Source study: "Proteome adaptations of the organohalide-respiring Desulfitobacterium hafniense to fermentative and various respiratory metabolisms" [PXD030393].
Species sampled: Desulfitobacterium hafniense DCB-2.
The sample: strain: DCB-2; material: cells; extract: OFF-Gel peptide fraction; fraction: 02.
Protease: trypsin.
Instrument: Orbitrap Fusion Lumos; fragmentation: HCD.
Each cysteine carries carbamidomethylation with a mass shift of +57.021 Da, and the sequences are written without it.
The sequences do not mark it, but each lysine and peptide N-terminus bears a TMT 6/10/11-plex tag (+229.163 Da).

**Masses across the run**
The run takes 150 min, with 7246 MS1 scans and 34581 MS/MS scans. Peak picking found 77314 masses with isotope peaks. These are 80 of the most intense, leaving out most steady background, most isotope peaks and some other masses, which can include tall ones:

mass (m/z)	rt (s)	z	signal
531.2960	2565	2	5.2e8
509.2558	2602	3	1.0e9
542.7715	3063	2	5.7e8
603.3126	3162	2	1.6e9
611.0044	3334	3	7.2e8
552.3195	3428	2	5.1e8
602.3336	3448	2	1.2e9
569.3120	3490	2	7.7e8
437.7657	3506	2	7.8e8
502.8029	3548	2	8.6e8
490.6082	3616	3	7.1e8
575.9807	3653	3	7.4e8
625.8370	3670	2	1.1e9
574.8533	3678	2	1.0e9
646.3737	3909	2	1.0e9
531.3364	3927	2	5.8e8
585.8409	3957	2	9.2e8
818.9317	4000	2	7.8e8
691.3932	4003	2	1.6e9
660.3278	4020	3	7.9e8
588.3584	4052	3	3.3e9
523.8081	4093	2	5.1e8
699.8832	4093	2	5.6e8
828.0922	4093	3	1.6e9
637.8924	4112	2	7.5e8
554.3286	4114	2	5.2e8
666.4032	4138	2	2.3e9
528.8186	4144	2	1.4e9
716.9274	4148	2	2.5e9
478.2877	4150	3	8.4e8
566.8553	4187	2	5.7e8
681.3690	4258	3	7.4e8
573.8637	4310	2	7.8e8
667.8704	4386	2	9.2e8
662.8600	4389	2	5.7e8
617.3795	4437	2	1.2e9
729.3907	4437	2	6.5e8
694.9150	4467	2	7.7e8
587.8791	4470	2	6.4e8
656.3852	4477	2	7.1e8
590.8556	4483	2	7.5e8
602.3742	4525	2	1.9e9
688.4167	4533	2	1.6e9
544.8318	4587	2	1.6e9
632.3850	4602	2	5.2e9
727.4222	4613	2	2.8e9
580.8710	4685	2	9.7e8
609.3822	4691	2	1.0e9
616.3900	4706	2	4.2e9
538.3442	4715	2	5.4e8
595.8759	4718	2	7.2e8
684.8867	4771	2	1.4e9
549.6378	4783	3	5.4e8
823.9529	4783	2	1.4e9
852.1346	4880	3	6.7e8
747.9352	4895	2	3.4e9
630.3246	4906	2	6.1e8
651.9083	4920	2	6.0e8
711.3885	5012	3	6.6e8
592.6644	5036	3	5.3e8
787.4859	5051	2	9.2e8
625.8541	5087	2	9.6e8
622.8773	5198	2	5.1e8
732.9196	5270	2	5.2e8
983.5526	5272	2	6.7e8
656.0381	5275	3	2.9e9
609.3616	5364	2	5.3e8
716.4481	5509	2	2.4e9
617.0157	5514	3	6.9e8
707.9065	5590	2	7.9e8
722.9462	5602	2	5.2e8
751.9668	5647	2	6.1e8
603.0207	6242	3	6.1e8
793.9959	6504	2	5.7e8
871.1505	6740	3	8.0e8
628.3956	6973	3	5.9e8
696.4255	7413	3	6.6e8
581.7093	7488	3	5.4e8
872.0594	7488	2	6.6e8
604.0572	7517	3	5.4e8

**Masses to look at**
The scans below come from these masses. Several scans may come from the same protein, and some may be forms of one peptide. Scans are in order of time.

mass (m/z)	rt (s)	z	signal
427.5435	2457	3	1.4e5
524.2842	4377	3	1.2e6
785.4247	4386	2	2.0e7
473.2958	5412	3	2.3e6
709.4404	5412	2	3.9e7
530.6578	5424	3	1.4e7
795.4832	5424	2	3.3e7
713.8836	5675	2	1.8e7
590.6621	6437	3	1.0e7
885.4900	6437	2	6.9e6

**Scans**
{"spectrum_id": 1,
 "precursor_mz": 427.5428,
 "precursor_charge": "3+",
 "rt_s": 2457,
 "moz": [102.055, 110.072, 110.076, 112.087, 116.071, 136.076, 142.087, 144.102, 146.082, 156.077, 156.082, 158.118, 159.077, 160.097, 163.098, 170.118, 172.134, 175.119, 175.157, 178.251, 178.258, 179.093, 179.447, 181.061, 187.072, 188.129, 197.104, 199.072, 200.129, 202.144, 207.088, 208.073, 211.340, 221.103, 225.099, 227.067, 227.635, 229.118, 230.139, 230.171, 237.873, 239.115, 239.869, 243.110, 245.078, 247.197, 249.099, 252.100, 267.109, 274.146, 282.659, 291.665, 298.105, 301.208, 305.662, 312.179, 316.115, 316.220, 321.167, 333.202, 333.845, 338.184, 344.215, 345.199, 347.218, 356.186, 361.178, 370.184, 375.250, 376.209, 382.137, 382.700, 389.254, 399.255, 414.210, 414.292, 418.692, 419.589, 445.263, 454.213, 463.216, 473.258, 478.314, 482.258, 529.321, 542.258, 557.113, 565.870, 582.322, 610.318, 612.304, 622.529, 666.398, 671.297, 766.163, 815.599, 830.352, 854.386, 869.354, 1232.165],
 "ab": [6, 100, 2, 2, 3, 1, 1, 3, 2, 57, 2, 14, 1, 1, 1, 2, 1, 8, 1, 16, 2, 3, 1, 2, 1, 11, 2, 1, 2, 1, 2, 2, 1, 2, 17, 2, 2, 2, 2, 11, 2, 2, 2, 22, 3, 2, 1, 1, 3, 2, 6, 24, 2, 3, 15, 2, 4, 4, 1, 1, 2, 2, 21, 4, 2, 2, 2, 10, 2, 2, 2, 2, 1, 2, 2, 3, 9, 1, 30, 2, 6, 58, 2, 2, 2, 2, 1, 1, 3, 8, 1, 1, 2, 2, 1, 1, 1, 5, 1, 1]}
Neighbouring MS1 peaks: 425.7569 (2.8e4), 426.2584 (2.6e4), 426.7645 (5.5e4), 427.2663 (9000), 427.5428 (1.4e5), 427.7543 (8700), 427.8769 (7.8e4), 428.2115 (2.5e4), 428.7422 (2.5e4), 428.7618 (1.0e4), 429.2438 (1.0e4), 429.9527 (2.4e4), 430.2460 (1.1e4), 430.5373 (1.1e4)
Peaks accounted for: y1+ +H (156.077); y2+ +S (243.110); y5+ +DAL (542.258); y6+ +E (671.297); b1+ +N (344.215); b2+ +E (473.258); b3+ +H (610.318); b3++ (305.662); b4++ +E (370.184); b5+ +D (854.386); b6++ +A (463.216); y2-H2O+ (225.099); y3-H2O+ (338.184); b4-H2O++ (361.178); b5-H2O++ (418.692); b6-H2O++ (454.213); a1+ (316.220); a2+ (445.263); a3+ (582.322); internal DA-CO (159.077); internal DA (187.072); internal ED-H2O (227.067); internal EH-CO (239.115); internal ED (245.078); internal EH-H2O (249.099); internal EH (267.109); internal EDA-H2O (298.105); internal EDA (316.115); internal HED (382.137); immonium E (102.055); immonium H (110.072); cleaved tag (230.171)
Assignment: NEHEDALSH 99%
Source protein: Glycosyl transferase family 2 (Dhaf_4188, B8FTV3)

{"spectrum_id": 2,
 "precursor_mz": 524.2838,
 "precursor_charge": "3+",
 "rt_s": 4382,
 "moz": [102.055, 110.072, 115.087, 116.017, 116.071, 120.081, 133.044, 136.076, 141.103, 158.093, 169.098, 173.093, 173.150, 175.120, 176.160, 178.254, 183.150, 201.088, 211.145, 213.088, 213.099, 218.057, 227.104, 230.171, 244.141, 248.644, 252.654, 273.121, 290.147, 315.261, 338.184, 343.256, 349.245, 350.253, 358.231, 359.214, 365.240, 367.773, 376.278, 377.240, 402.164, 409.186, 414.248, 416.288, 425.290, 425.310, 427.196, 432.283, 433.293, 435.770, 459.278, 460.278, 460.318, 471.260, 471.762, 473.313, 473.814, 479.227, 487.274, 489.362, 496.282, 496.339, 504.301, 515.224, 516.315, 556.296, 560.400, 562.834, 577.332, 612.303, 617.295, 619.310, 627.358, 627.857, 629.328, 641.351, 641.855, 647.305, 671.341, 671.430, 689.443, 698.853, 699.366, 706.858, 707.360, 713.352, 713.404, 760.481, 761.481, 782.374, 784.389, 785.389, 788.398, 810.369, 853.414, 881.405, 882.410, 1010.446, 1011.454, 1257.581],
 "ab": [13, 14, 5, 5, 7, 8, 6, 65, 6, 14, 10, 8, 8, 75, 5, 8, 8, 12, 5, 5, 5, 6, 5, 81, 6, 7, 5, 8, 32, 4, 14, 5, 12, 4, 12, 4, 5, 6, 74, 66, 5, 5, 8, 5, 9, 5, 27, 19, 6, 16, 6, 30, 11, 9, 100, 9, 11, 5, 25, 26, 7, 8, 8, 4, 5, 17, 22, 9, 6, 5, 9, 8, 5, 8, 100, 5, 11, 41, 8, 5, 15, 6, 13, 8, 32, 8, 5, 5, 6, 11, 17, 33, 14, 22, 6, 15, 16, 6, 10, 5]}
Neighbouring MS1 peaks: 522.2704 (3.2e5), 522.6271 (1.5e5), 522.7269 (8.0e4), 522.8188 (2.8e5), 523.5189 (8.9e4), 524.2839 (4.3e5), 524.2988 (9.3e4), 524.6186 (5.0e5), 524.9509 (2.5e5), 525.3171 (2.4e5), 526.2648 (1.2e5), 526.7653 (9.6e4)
Peaks accounted for: y1+ +K (376.278); y2+ +L (489.362); y3+ +A (560.400); y4+ +E (689.443); y5+ +A (760.481); b1+ +Q (358.231); b2+ +E (487.274); b3+ +C (647.305); b4+ +Y (810.369); b5+ +A (881.405); b6+ +E (1010.446); y4-H2O+ (671.430); a2+ (459.278); a3+ (619.310); a4+ (782.374); a5+ (853.414); immonium E (102.055); immonium C(cam) (133.044); immonium Y (136.076); cleaved tag (230.171); y5+ iso1 (761.481); b5+ iso1 (882.410); b6+ iso1 (1011.454)
Assignment: QECYAEALK with an M+1 precursor 90%
Source protein: Glycosyl transferase family 2 (Dhaf_4188, B8FTV3)

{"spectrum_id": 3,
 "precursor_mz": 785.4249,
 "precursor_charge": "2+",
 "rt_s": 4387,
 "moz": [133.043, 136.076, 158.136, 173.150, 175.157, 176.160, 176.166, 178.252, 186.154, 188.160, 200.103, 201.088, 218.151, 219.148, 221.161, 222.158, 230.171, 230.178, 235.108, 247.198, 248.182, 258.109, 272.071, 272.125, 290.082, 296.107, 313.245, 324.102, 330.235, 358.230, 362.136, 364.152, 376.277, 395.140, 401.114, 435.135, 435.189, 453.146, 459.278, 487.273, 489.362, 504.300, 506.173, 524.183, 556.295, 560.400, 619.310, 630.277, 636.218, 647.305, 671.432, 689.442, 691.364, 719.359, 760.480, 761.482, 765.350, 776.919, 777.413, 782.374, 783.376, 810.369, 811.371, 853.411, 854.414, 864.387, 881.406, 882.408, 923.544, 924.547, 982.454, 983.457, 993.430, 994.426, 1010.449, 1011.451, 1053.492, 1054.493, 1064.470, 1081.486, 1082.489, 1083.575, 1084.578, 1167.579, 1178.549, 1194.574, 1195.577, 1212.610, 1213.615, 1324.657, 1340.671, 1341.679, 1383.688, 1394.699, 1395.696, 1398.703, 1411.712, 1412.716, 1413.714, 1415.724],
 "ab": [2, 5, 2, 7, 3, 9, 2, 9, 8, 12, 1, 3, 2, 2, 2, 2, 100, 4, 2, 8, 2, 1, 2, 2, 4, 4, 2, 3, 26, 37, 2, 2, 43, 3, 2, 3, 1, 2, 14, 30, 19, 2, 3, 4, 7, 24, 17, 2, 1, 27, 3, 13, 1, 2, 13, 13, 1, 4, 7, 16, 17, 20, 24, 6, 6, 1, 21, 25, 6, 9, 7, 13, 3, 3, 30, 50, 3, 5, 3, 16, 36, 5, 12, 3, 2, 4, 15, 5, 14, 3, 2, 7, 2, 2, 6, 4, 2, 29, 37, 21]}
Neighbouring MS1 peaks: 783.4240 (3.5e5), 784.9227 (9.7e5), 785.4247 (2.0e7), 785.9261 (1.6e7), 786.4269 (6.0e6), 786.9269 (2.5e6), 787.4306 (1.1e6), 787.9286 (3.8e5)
Peaks accounted for: y1+ +K (376.277); y2+ +L (489.362); y3+ +A (560.400); y4+ +E (689.442); y5+ +A (760.480); y6+ +Y (923.544); y7+ +C (1083.575); y8+ +E (1212.610); b1+ +Q (358.230); b2+ +E (487.273); b3+ +C (647.305); b4+ +Y (810.369); b5+ +A (881.406); b6+ +E (1010.449); b7+ +A (1081.486); b8+ +L (1194.574); y4-H2O+ (671.432); b3-NH3+ (630.277); b5-NH3+ (864.387); b6-NH3+ (993.430); b7-NH3+ (1064.470); a1+ (330.235); a2+ (459.278); a3+ (619.310); a4+ (782.374); a5+ (853.411); a6+ (982.454); a7+ (1053.492); internal AEA (272.125); internal YAE (364.152); internal CYA (395.140); internal ECY-H2O (435.135); internal YAEA (435.189); internal ECY (453.146); internal ECYA (524.183); immonium C(cam) (133.043); immonium Y (136.076); cleaved tag (230.171); b6-NH3+ iso1 (994.426)
Assignment: QECYAEALK 99%
Source protein: Glycosyl transferase family 2 (Dhaf_4188, B8FTV3)

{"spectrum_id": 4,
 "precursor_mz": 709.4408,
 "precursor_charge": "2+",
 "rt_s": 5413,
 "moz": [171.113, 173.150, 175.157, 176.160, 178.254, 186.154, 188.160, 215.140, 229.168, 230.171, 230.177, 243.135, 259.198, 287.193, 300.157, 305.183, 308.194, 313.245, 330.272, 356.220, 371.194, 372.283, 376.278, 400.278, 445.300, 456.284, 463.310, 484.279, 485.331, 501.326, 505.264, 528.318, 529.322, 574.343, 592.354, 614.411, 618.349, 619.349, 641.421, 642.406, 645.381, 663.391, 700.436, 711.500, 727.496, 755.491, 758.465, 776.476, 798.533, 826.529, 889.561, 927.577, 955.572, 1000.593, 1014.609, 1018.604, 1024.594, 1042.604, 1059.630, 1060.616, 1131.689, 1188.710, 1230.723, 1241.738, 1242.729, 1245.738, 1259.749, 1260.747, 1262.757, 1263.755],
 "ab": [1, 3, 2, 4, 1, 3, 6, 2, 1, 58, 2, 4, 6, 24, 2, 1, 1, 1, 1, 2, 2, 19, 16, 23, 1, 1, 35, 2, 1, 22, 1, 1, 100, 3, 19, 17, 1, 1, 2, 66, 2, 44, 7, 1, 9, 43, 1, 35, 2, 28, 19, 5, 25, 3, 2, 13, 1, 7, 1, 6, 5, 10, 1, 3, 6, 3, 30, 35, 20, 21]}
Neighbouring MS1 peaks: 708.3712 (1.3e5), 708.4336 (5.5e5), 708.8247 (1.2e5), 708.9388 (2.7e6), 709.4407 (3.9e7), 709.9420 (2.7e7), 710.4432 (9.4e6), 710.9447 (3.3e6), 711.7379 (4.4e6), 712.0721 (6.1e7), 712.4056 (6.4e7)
Peaks accounted for: y1+ +K (376.278); y2+ +S (463.310); y3+ +E (592.354); y4+ +A (663.391); y5+ +I (776.476); y6+ +I (889.561); y7+ +E (1018.604); y8+ +L (1131.689); b1+ +G (287.193); b2+ +L (400.278); b3+ +E (529.322); b4+ +I (642.406); b5+ +I (755.491); b6+ +A (826.529); b7+ +E (955.572); b8+ +S (1042.604); y2-H2O+ (445.300); y3-H2O+ (574.343); y4-H2O+ (645.381); y5-H2O+ (758.465); y7-H2O+ (1000.593); b8-H2O+ (1024.594); a1+ (259.198); a2+ (372.283); a3+ (501.326); a4+ (614.411); a5+ (727.496); a6+ (798.533); a7+ (927.577); a8+ (1014.609); parent-H2O++ (700.436); internal LE-CO (215.140); internal LE (243.135); internal LEI (356.220); cleaved tag (230.171)
Assignment: GLEIIAESK 99%
Source protein: Glycosyl transferase family 2 (Dhaf_4188, B8FTV3)

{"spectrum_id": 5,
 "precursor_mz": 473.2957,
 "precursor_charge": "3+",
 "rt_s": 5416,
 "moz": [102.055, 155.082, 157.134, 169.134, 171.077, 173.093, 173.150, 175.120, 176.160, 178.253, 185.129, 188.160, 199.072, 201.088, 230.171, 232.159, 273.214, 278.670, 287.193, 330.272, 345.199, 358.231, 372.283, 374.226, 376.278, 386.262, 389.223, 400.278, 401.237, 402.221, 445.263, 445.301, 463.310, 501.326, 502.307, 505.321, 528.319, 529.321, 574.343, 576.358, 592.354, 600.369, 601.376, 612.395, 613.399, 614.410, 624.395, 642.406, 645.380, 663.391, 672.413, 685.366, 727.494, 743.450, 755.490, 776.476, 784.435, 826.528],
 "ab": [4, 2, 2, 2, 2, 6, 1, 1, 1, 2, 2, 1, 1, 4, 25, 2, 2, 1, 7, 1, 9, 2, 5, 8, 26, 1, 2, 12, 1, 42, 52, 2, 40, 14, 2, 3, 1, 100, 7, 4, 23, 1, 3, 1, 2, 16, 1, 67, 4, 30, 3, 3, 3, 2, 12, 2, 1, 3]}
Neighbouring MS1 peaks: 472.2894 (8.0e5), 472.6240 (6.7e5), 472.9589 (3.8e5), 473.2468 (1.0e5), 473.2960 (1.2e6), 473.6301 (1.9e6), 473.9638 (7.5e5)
The same neutral mass as scan 4, in a different charge state and at about the same time. The peaks in common include scan 4's b4+, b5+, b6+, y1+, y2+, y3+, y4+ and y5+.
Peaks accounted for: y1+ +K (376.278); y2+ +S (463.310); y2++ (232.159); y3+ +E (592.354); y4+ +A (663.391); y5+ +I (776.476); b1+ +G (287.193); b2+ +L (400.278); b3+ +E (529.321); b4+ +I (642.406); b5+ +I (755.490); b6+ +A (826.528); y2-H2O+ (445.301); y3-H2O+ (574.343); y4-H2O+ (645.380); b4-H2O+ (624.395); a2+ (372.283); a3+ (501.326); a4+ (614.410); a5+ (727.494); internal IA-CO (157.134); internal AE-CO (173.093); internal IA (185.129); internal AE (201.088); immonium E (102.055); cleaved tag (230.171)
Assignment: GLEIIAESK 99%
Source protein: Glycosyl transferase family 2 (Dhaf_4188, B8FTV3)

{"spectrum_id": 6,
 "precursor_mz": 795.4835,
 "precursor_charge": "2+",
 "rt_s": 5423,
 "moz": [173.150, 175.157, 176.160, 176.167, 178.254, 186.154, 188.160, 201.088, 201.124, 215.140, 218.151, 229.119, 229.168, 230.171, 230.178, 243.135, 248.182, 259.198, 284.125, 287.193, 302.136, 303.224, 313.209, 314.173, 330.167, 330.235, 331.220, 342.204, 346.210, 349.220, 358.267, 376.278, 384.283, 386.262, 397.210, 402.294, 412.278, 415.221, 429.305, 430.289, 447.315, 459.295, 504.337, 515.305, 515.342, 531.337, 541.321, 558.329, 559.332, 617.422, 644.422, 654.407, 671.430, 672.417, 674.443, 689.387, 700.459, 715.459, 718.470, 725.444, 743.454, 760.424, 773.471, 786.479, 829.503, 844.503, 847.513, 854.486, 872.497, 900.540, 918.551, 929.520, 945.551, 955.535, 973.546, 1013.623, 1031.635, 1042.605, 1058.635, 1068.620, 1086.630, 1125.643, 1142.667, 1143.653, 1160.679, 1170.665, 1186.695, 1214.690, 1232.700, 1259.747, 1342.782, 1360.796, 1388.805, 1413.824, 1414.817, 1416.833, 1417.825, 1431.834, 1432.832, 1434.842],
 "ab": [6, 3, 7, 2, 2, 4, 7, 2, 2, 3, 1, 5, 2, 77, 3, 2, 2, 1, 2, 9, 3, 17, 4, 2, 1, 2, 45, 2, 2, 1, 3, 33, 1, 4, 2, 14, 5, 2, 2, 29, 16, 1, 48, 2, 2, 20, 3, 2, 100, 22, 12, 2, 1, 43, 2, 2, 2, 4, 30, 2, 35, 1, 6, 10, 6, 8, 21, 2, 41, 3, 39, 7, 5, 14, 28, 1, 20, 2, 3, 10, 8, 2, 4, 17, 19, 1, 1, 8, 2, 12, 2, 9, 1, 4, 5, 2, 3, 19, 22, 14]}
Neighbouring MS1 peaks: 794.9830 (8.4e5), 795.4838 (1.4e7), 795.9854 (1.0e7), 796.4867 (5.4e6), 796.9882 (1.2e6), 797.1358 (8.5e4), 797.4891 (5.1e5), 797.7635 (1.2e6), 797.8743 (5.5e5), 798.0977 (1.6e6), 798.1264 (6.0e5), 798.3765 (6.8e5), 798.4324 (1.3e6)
Peaks accounted for: y1+ +K (376.278); y2+ +A (447.315); y3+ +G (504.337); y4+ +L (617.422); y5+ +T (718.470); y6+ +E (847.513); y7+ +A (918.551); y8+ +I (1031.635); y9+ +E (1160.679); y10+ +V (1259.747); b1+ +T (331.220); b2+ +V (430.289); b3+ +E (559.332); b4+ +I (672.417); b5+ +A (743.454); b6+ +E (872.497); b7+ +T (973.546); b8+ +L (1086.630); b9+ +G (1143.653); b10+ +A (1214.690); y1-H2O+ (358.267); y2-H2O+ (429.305); y5-H2O+ (700.459); y6-H2O+ (829.503); y7-H2O+ (900.540); y8-H2O+ (1013.623); y9-H2O+ (1142.667); b2-H2O+ (412.278); b3-H2O+ (541.321); b4-H2O+ (654.407); b5-H2O+ (725.444); b6-H2O+ (854.486); b7-H2O+ (955.535); b8-H2O+ (1068.620); b9-H2O+ (1125.643); a1+ (303.224); a2+ (402.294); a3+ (531.337); a4+ (644.422); a5+ (715.459); a6+ (844.503); a7+ (945.551); a8+ (1058.635); a10+ (1186.695); parent-H2O++ (786.479); internal AE (201.088); internal VE-CO (201.124); internal TL (215.140); internal VE (229.119); internal EI (243.135); internal AET-H2O (284.125); internal AET (302.136); internal EIA (314.173); internal VEI (342.204); internal IAET (415.221); cleaved tag (230.171)
Assignment: TVEIAETLGAK 99%
Source protein: Glycosyl transferase family 2 (Dhaf_4188, B8FTV3)

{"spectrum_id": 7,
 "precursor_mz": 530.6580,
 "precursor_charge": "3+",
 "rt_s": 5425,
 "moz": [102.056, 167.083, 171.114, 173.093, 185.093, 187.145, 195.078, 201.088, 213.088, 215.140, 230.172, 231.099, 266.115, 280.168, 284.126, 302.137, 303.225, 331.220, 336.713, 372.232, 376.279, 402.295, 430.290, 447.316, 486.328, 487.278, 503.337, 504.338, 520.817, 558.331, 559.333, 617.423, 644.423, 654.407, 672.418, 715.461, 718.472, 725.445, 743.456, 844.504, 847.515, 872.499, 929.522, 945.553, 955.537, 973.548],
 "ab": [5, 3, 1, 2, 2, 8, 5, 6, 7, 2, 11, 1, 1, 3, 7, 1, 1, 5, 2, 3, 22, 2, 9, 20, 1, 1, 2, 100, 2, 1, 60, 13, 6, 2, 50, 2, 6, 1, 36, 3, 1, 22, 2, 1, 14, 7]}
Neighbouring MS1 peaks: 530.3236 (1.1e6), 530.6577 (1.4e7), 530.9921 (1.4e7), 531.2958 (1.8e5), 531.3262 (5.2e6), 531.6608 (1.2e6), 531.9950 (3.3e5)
The same neutral mass as scan 6, at another charge and at about the same time. Shared peaks include that scan's b6+, b7+, y1+, y2+, y3+, y4+, y5+ and y6+.
Peaks accounted for: y1+ +K (376.279); y2+ +A (447.316); y3+ +G (504.338); y4+ +L (617.423); y5+ +T (718.472); y6+ +E (847.515); b1+ +T (331.220); b2+ +V (430.290); b3+ +E (559.333); b4+ +I (672.418); b5+ +A (743.456); b6+ +E (872.499); b7+ +T (973.548); y3-H2O+ (486.328); b4-H2O+ (654.407); b5-H2O+ (725.445); b7-H2O+ (955.537); a1+ (303.225); a2+ (402.295); a4+ (644.423); a5+ (715.461); a6+ (844.504); a7+ (945.553); internal LG (171.114); internal AE-CO (173.093); internal TL-CO (187.145); internal AE (201.088); internal ET-H2O (213.088); internal TL (215.140); internal ET (231.099); internal AET-H2O (284.126); internal AET (302.137); immonium E (102.056); cleaved tag (230.172)
Assignment: TVEIAETLGAK 99%
Source protein: Glycosyl transferase family 2 (Dhaf_4188, B8FTV3)

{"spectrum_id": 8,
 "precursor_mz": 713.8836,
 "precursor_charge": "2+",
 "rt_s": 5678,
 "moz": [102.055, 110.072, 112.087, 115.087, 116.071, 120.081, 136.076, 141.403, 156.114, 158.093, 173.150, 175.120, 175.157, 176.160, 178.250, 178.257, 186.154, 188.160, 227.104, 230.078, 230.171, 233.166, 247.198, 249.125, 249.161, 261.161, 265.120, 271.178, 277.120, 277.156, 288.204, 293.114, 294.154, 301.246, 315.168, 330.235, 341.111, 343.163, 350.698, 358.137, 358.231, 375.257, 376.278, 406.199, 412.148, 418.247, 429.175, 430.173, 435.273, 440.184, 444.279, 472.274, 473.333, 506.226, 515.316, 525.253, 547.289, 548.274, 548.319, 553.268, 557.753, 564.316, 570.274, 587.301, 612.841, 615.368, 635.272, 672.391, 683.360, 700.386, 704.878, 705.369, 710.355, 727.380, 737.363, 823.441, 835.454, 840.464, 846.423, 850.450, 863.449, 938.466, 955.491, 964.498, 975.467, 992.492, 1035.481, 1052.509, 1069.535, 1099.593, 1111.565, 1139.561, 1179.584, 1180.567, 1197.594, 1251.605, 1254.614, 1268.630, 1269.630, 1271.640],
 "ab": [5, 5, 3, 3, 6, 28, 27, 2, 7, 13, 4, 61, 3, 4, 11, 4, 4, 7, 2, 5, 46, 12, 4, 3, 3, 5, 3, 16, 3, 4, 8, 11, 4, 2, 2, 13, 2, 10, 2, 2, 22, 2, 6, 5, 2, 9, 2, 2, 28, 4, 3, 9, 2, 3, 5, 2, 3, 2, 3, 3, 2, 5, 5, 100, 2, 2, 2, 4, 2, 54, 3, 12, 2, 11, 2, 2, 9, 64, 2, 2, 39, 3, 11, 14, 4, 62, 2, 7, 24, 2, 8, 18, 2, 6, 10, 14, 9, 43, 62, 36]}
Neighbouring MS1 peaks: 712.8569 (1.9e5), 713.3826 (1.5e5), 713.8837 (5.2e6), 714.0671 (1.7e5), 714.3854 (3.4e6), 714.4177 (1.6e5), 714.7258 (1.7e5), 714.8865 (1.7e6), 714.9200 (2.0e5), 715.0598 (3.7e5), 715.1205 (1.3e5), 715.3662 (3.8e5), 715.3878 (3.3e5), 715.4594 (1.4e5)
Peaks accounted for: y1+ +R (175.120); y2+ +L (288.204); y3+ +F (435.273); y4+ +E (564.316); y5+ +Y (727.380); y6+ +I (840.464); y7+ +D (955.491); y8+ +N (1069.535); b1+ +Q (358.231); b2+ +N (472.274); b3+ +D (587.301); b4+ +I (700.386); b5+ +Y (863.449); b6+ +E (992.492); b7+ +F (1139.561); y1-NH3+ (158.093); y2-NH3+ (271.178); y3-NH3+ (418.247); y4-NH3+ (547.289); y5-NH3+ (710.355); y6-NH3+ (823.441); y7-NH3+ (938.466); y8-NH3+ (1052.509); b3-NH3+ (570.274); b4-NH3+ (683.360); b5-NH3+ (846.423); b6-NH3+ (975.467); a1+ (330.235); a2+ (444.279); a4+ (672.391); a5+ (835.454); a6+ (964.498); a7+ (1111.565); parent-H2O++ (704.878); parent-NH3++ (705.369); internal ND (230.078); internal FL-CO (233.166); internal EF-CO (249.125); internal IY-CO (249.161); internal FL (261.161); internal YE-CO (265.120); internal EF (277.120); internal IY (277.156); internal YE (293.114); internal NDI (343.163); internal IYE (406.199); internal YEF (440.184); internal NDIY (506.226); internal IYEF (553.268); immonium E (102.055); immonium R-NH3 (112.087); immonium F (120.081); immonium Y (136.076); cleaved tag (230.171)
Assignment: QNDIYEFLR 99%
Source protein: Glycosyl transferase family 2 (Dhaf_4188, B8FTV3)

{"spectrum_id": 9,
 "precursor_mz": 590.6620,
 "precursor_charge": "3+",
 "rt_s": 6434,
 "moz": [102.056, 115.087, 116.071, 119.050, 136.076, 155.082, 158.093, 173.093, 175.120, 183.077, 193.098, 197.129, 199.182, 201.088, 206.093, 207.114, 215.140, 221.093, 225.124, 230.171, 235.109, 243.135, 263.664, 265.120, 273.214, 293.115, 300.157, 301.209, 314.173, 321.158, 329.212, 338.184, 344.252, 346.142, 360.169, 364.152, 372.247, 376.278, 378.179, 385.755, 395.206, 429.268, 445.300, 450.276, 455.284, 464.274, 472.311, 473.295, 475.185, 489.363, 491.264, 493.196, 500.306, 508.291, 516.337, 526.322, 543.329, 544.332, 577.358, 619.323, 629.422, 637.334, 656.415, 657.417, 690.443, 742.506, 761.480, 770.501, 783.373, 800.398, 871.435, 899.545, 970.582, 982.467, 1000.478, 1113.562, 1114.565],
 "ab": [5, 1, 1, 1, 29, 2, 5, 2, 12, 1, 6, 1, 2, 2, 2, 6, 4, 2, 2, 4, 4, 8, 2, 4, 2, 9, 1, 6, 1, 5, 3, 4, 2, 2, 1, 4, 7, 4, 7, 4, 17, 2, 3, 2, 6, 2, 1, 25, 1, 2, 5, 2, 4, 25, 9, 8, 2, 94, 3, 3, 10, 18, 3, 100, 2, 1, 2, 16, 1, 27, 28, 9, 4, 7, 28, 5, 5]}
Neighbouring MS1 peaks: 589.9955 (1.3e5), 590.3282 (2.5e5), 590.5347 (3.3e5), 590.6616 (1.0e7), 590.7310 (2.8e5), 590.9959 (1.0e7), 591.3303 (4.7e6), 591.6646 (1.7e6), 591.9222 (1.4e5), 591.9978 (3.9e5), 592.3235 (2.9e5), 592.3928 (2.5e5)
Peaks accounted for: y1+ +R (175.120); y2+ +Y (338.184); y3+ +G (395.206); y4+ +L (508.291); y5+ +E (637.334); y6+ +Y (800.398); y7+ +A (871.435); y8+ +E (1000.478); y9+ +I (1113.562); b1+ +A (301.209); b2+ +A (372.247); b3+ +T (473.295); b4+ +A (544.332); b5+ +L (657.417); b6+ +I (770.501); b7+ +E (899.545); b8+ +A (970.582); y1-NH3+ (158.093); y2-NH3+ (321.158); y3-NH3+ (378.179); y4-NH3+ (491.264); y5-H2O+ (619.323); y6-NH3+ (783.373); y8-H2O+ (982.467); b3-H2O+ (455.284); b4-H2O+ (526.322); a1+ (273.214); a2+ (344.252); a3+ (445.300); a4+ (516.337); a5+ (629.422); a6+ (742.506); internal AT-H2O (155.082); internal AT (173.093); internal EA-H2O (183.077); internal GY-CO (193.098); internal EA (201.088); internal AY-CO (207.114); internal IE-CO (215.140); internal GY (221.093); internal IE-H2O (225.124); internal AY (235.109); internal IE (243.135); internal YE-CO (265.120); internal YE (293.115); internal ELG (300.157); internal IEA (314.173); internal EAY-H2O (346.142); internal EAY (364.152); internal EAYE (493.196); immonium E (102.056); immonium Y (136.076); cleaved tag (230.171); y9+ iso1 (1114.565)
Assignment: AATALIEAYELGYR 99%
Source protein: Glycosyl transferase family 2 (Dhaf_4188, B8FTV3)

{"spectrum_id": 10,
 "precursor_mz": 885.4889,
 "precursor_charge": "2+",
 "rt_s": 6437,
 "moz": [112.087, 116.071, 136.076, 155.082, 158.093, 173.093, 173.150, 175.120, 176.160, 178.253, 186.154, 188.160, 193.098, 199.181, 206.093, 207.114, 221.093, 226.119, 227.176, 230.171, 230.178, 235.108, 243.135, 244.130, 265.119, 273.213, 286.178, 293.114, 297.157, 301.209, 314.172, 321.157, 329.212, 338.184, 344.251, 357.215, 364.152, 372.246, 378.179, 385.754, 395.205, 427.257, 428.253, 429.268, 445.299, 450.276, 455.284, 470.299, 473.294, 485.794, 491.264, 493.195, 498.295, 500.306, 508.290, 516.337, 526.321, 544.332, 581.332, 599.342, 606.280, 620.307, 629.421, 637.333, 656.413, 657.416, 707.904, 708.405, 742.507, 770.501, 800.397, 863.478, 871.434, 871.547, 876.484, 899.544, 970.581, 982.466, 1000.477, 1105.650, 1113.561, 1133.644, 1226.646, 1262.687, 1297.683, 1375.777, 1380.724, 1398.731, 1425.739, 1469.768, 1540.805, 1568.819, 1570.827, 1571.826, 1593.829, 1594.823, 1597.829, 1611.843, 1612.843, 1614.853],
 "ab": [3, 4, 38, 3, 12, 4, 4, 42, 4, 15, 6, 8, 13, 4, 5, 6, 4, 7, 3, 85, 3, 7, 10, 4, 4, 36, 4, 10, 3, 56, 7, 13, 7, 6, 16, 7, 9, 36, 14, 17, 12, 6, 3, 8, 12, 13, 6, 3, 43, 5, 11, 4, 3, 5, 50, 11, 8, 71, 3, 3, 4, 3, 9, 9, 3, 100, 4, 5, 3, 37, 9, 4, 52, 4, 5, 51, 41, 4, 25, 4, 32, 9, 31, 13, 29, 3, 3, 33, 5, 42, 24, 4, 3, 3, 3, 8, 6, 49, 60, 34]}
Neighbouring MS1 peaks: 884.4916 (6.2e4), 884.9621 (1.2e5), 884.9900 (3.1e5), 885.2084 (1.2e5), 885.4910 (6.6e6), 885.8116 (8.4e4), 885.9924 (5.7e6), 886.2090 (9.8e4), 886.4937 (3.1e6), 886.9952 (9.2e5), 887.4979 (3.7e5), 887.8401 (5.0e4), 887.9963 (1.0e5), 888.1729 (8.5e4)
Same neutral mass as scan 9, in a different charge state and at about the same time. Recurring here: that scan's y2+, y3+, y4+, y5+, y6+, y7+, y8+ and y9+.
Peaks accounted for: y1+ +R (175.120); y2+ +Y (338.184); y3+ +G (395.205); y4+ +L (508.290); y5+ +E (637.333); y6+ +Y (800.397); y7+ +A (871.434); y8+ +E (1000.477); y9+ +I (1113.561); y10+ +L (1226.646); y11+ +A (1297.683); y12+ +T (1398.731); y13+ +A (1469.768); b1+ +A (301.209); b2+ +A (372.246); b3+ +T (473.294); b4+ +A (544.332); b5+ +L (657.416); b6+ +I (770.501); b7+ +E (899.544); b8+ +A (970.581); b9+ +Y (1133.644); b10+ +E (1262.687); b11+ +L (1375.777); y1-NH3+ (158.093); y2-NH3+ (321.157); y3-NH3+ (378.179); y4-NH3+ (491.264); y5-NH3+ (620.307); y8-H2O+ (982.466); y12-H2O+ (1380.724); b3-H2O+ (455.284); b4-H2O+ (526.321); a1+ (273.213); a2+ (344.251); a3+ (445.299); a4+ (516.337); a5+ (629.421); a6+ (742.507); a7+ (871.547); a9+ (1105.650); parent-H2O++ (876.484); internal AT-H2O (155.082); internal AT (173.093); internal GY-CO (193.098); internal LI-CO (199.181); internal AY-CO (207.114); internal GY (221.093); internal ATA-H2O (226.119); internal LI (227.176); internal AY (235.108); internal IE (243.135); internal ATA (244.130); internal YE-CO (265.119); internal TAL (286.178); internal YE (293.114); internal IEA (314.172); internal ATAL (357.215); internal EAY (364.152); internal ALIE (427.257); internal EAYE (493.195); immonium R-NH3 (112.087); immonium Y (136.076); cleaved tag (230.171)
Assignment: AATALIEAYELGYR 99%
Source protein: Glycosyl transferase family 2 (Dhaf_4188, B8FTV3)

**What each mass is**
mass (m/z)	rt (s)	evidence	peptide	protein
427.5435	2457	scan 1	NEHEDALSH	Glycosyl transferase family 2 (B8FTV3)
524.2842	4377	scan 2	QECYAEALK with an M+1 precursor	Glycosyl transferase family 2 (B8FTV3)
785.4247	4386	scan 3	QECYAEALK	Glycosyl transferase family 2 (B8FTV3)
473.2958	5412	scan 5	GLEIIAESK	Glycosyl transferase family 2 (B8FTV3)
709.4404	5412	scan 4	GLEIIAESK	Glycosyl transferase family 2 (B8FTV3)
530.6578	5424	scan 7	TVEIAETLGAK	Glycosyl transferase family 2 (B8FTV3)
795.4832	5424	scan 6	TVEIAETLGAK	Glycosyl transferase family 2 (B8FTV3)
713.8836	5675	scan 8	QNDIYEFLR	Glycosyl transferase family 2 (B8FTV3)
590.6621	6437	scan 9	AATALIEAYELGYR	Glycosyl transferase family 2 (B8FTV3)
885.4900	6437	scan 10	AATALIEAYELGYR	Glycosyl transferase family 2 (B8FTV3)

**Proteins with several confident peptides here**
- Scans 1, 2, 3, 4, 5, 6, 7, 8, 9 and 10: 6 peptides of Glycosyl transferase family 2 (Dhaf_4188, B8FTV3). These scans cover residues 41-51, 334-342, 545-553, 589-611 and 627-635 of its 644 residues.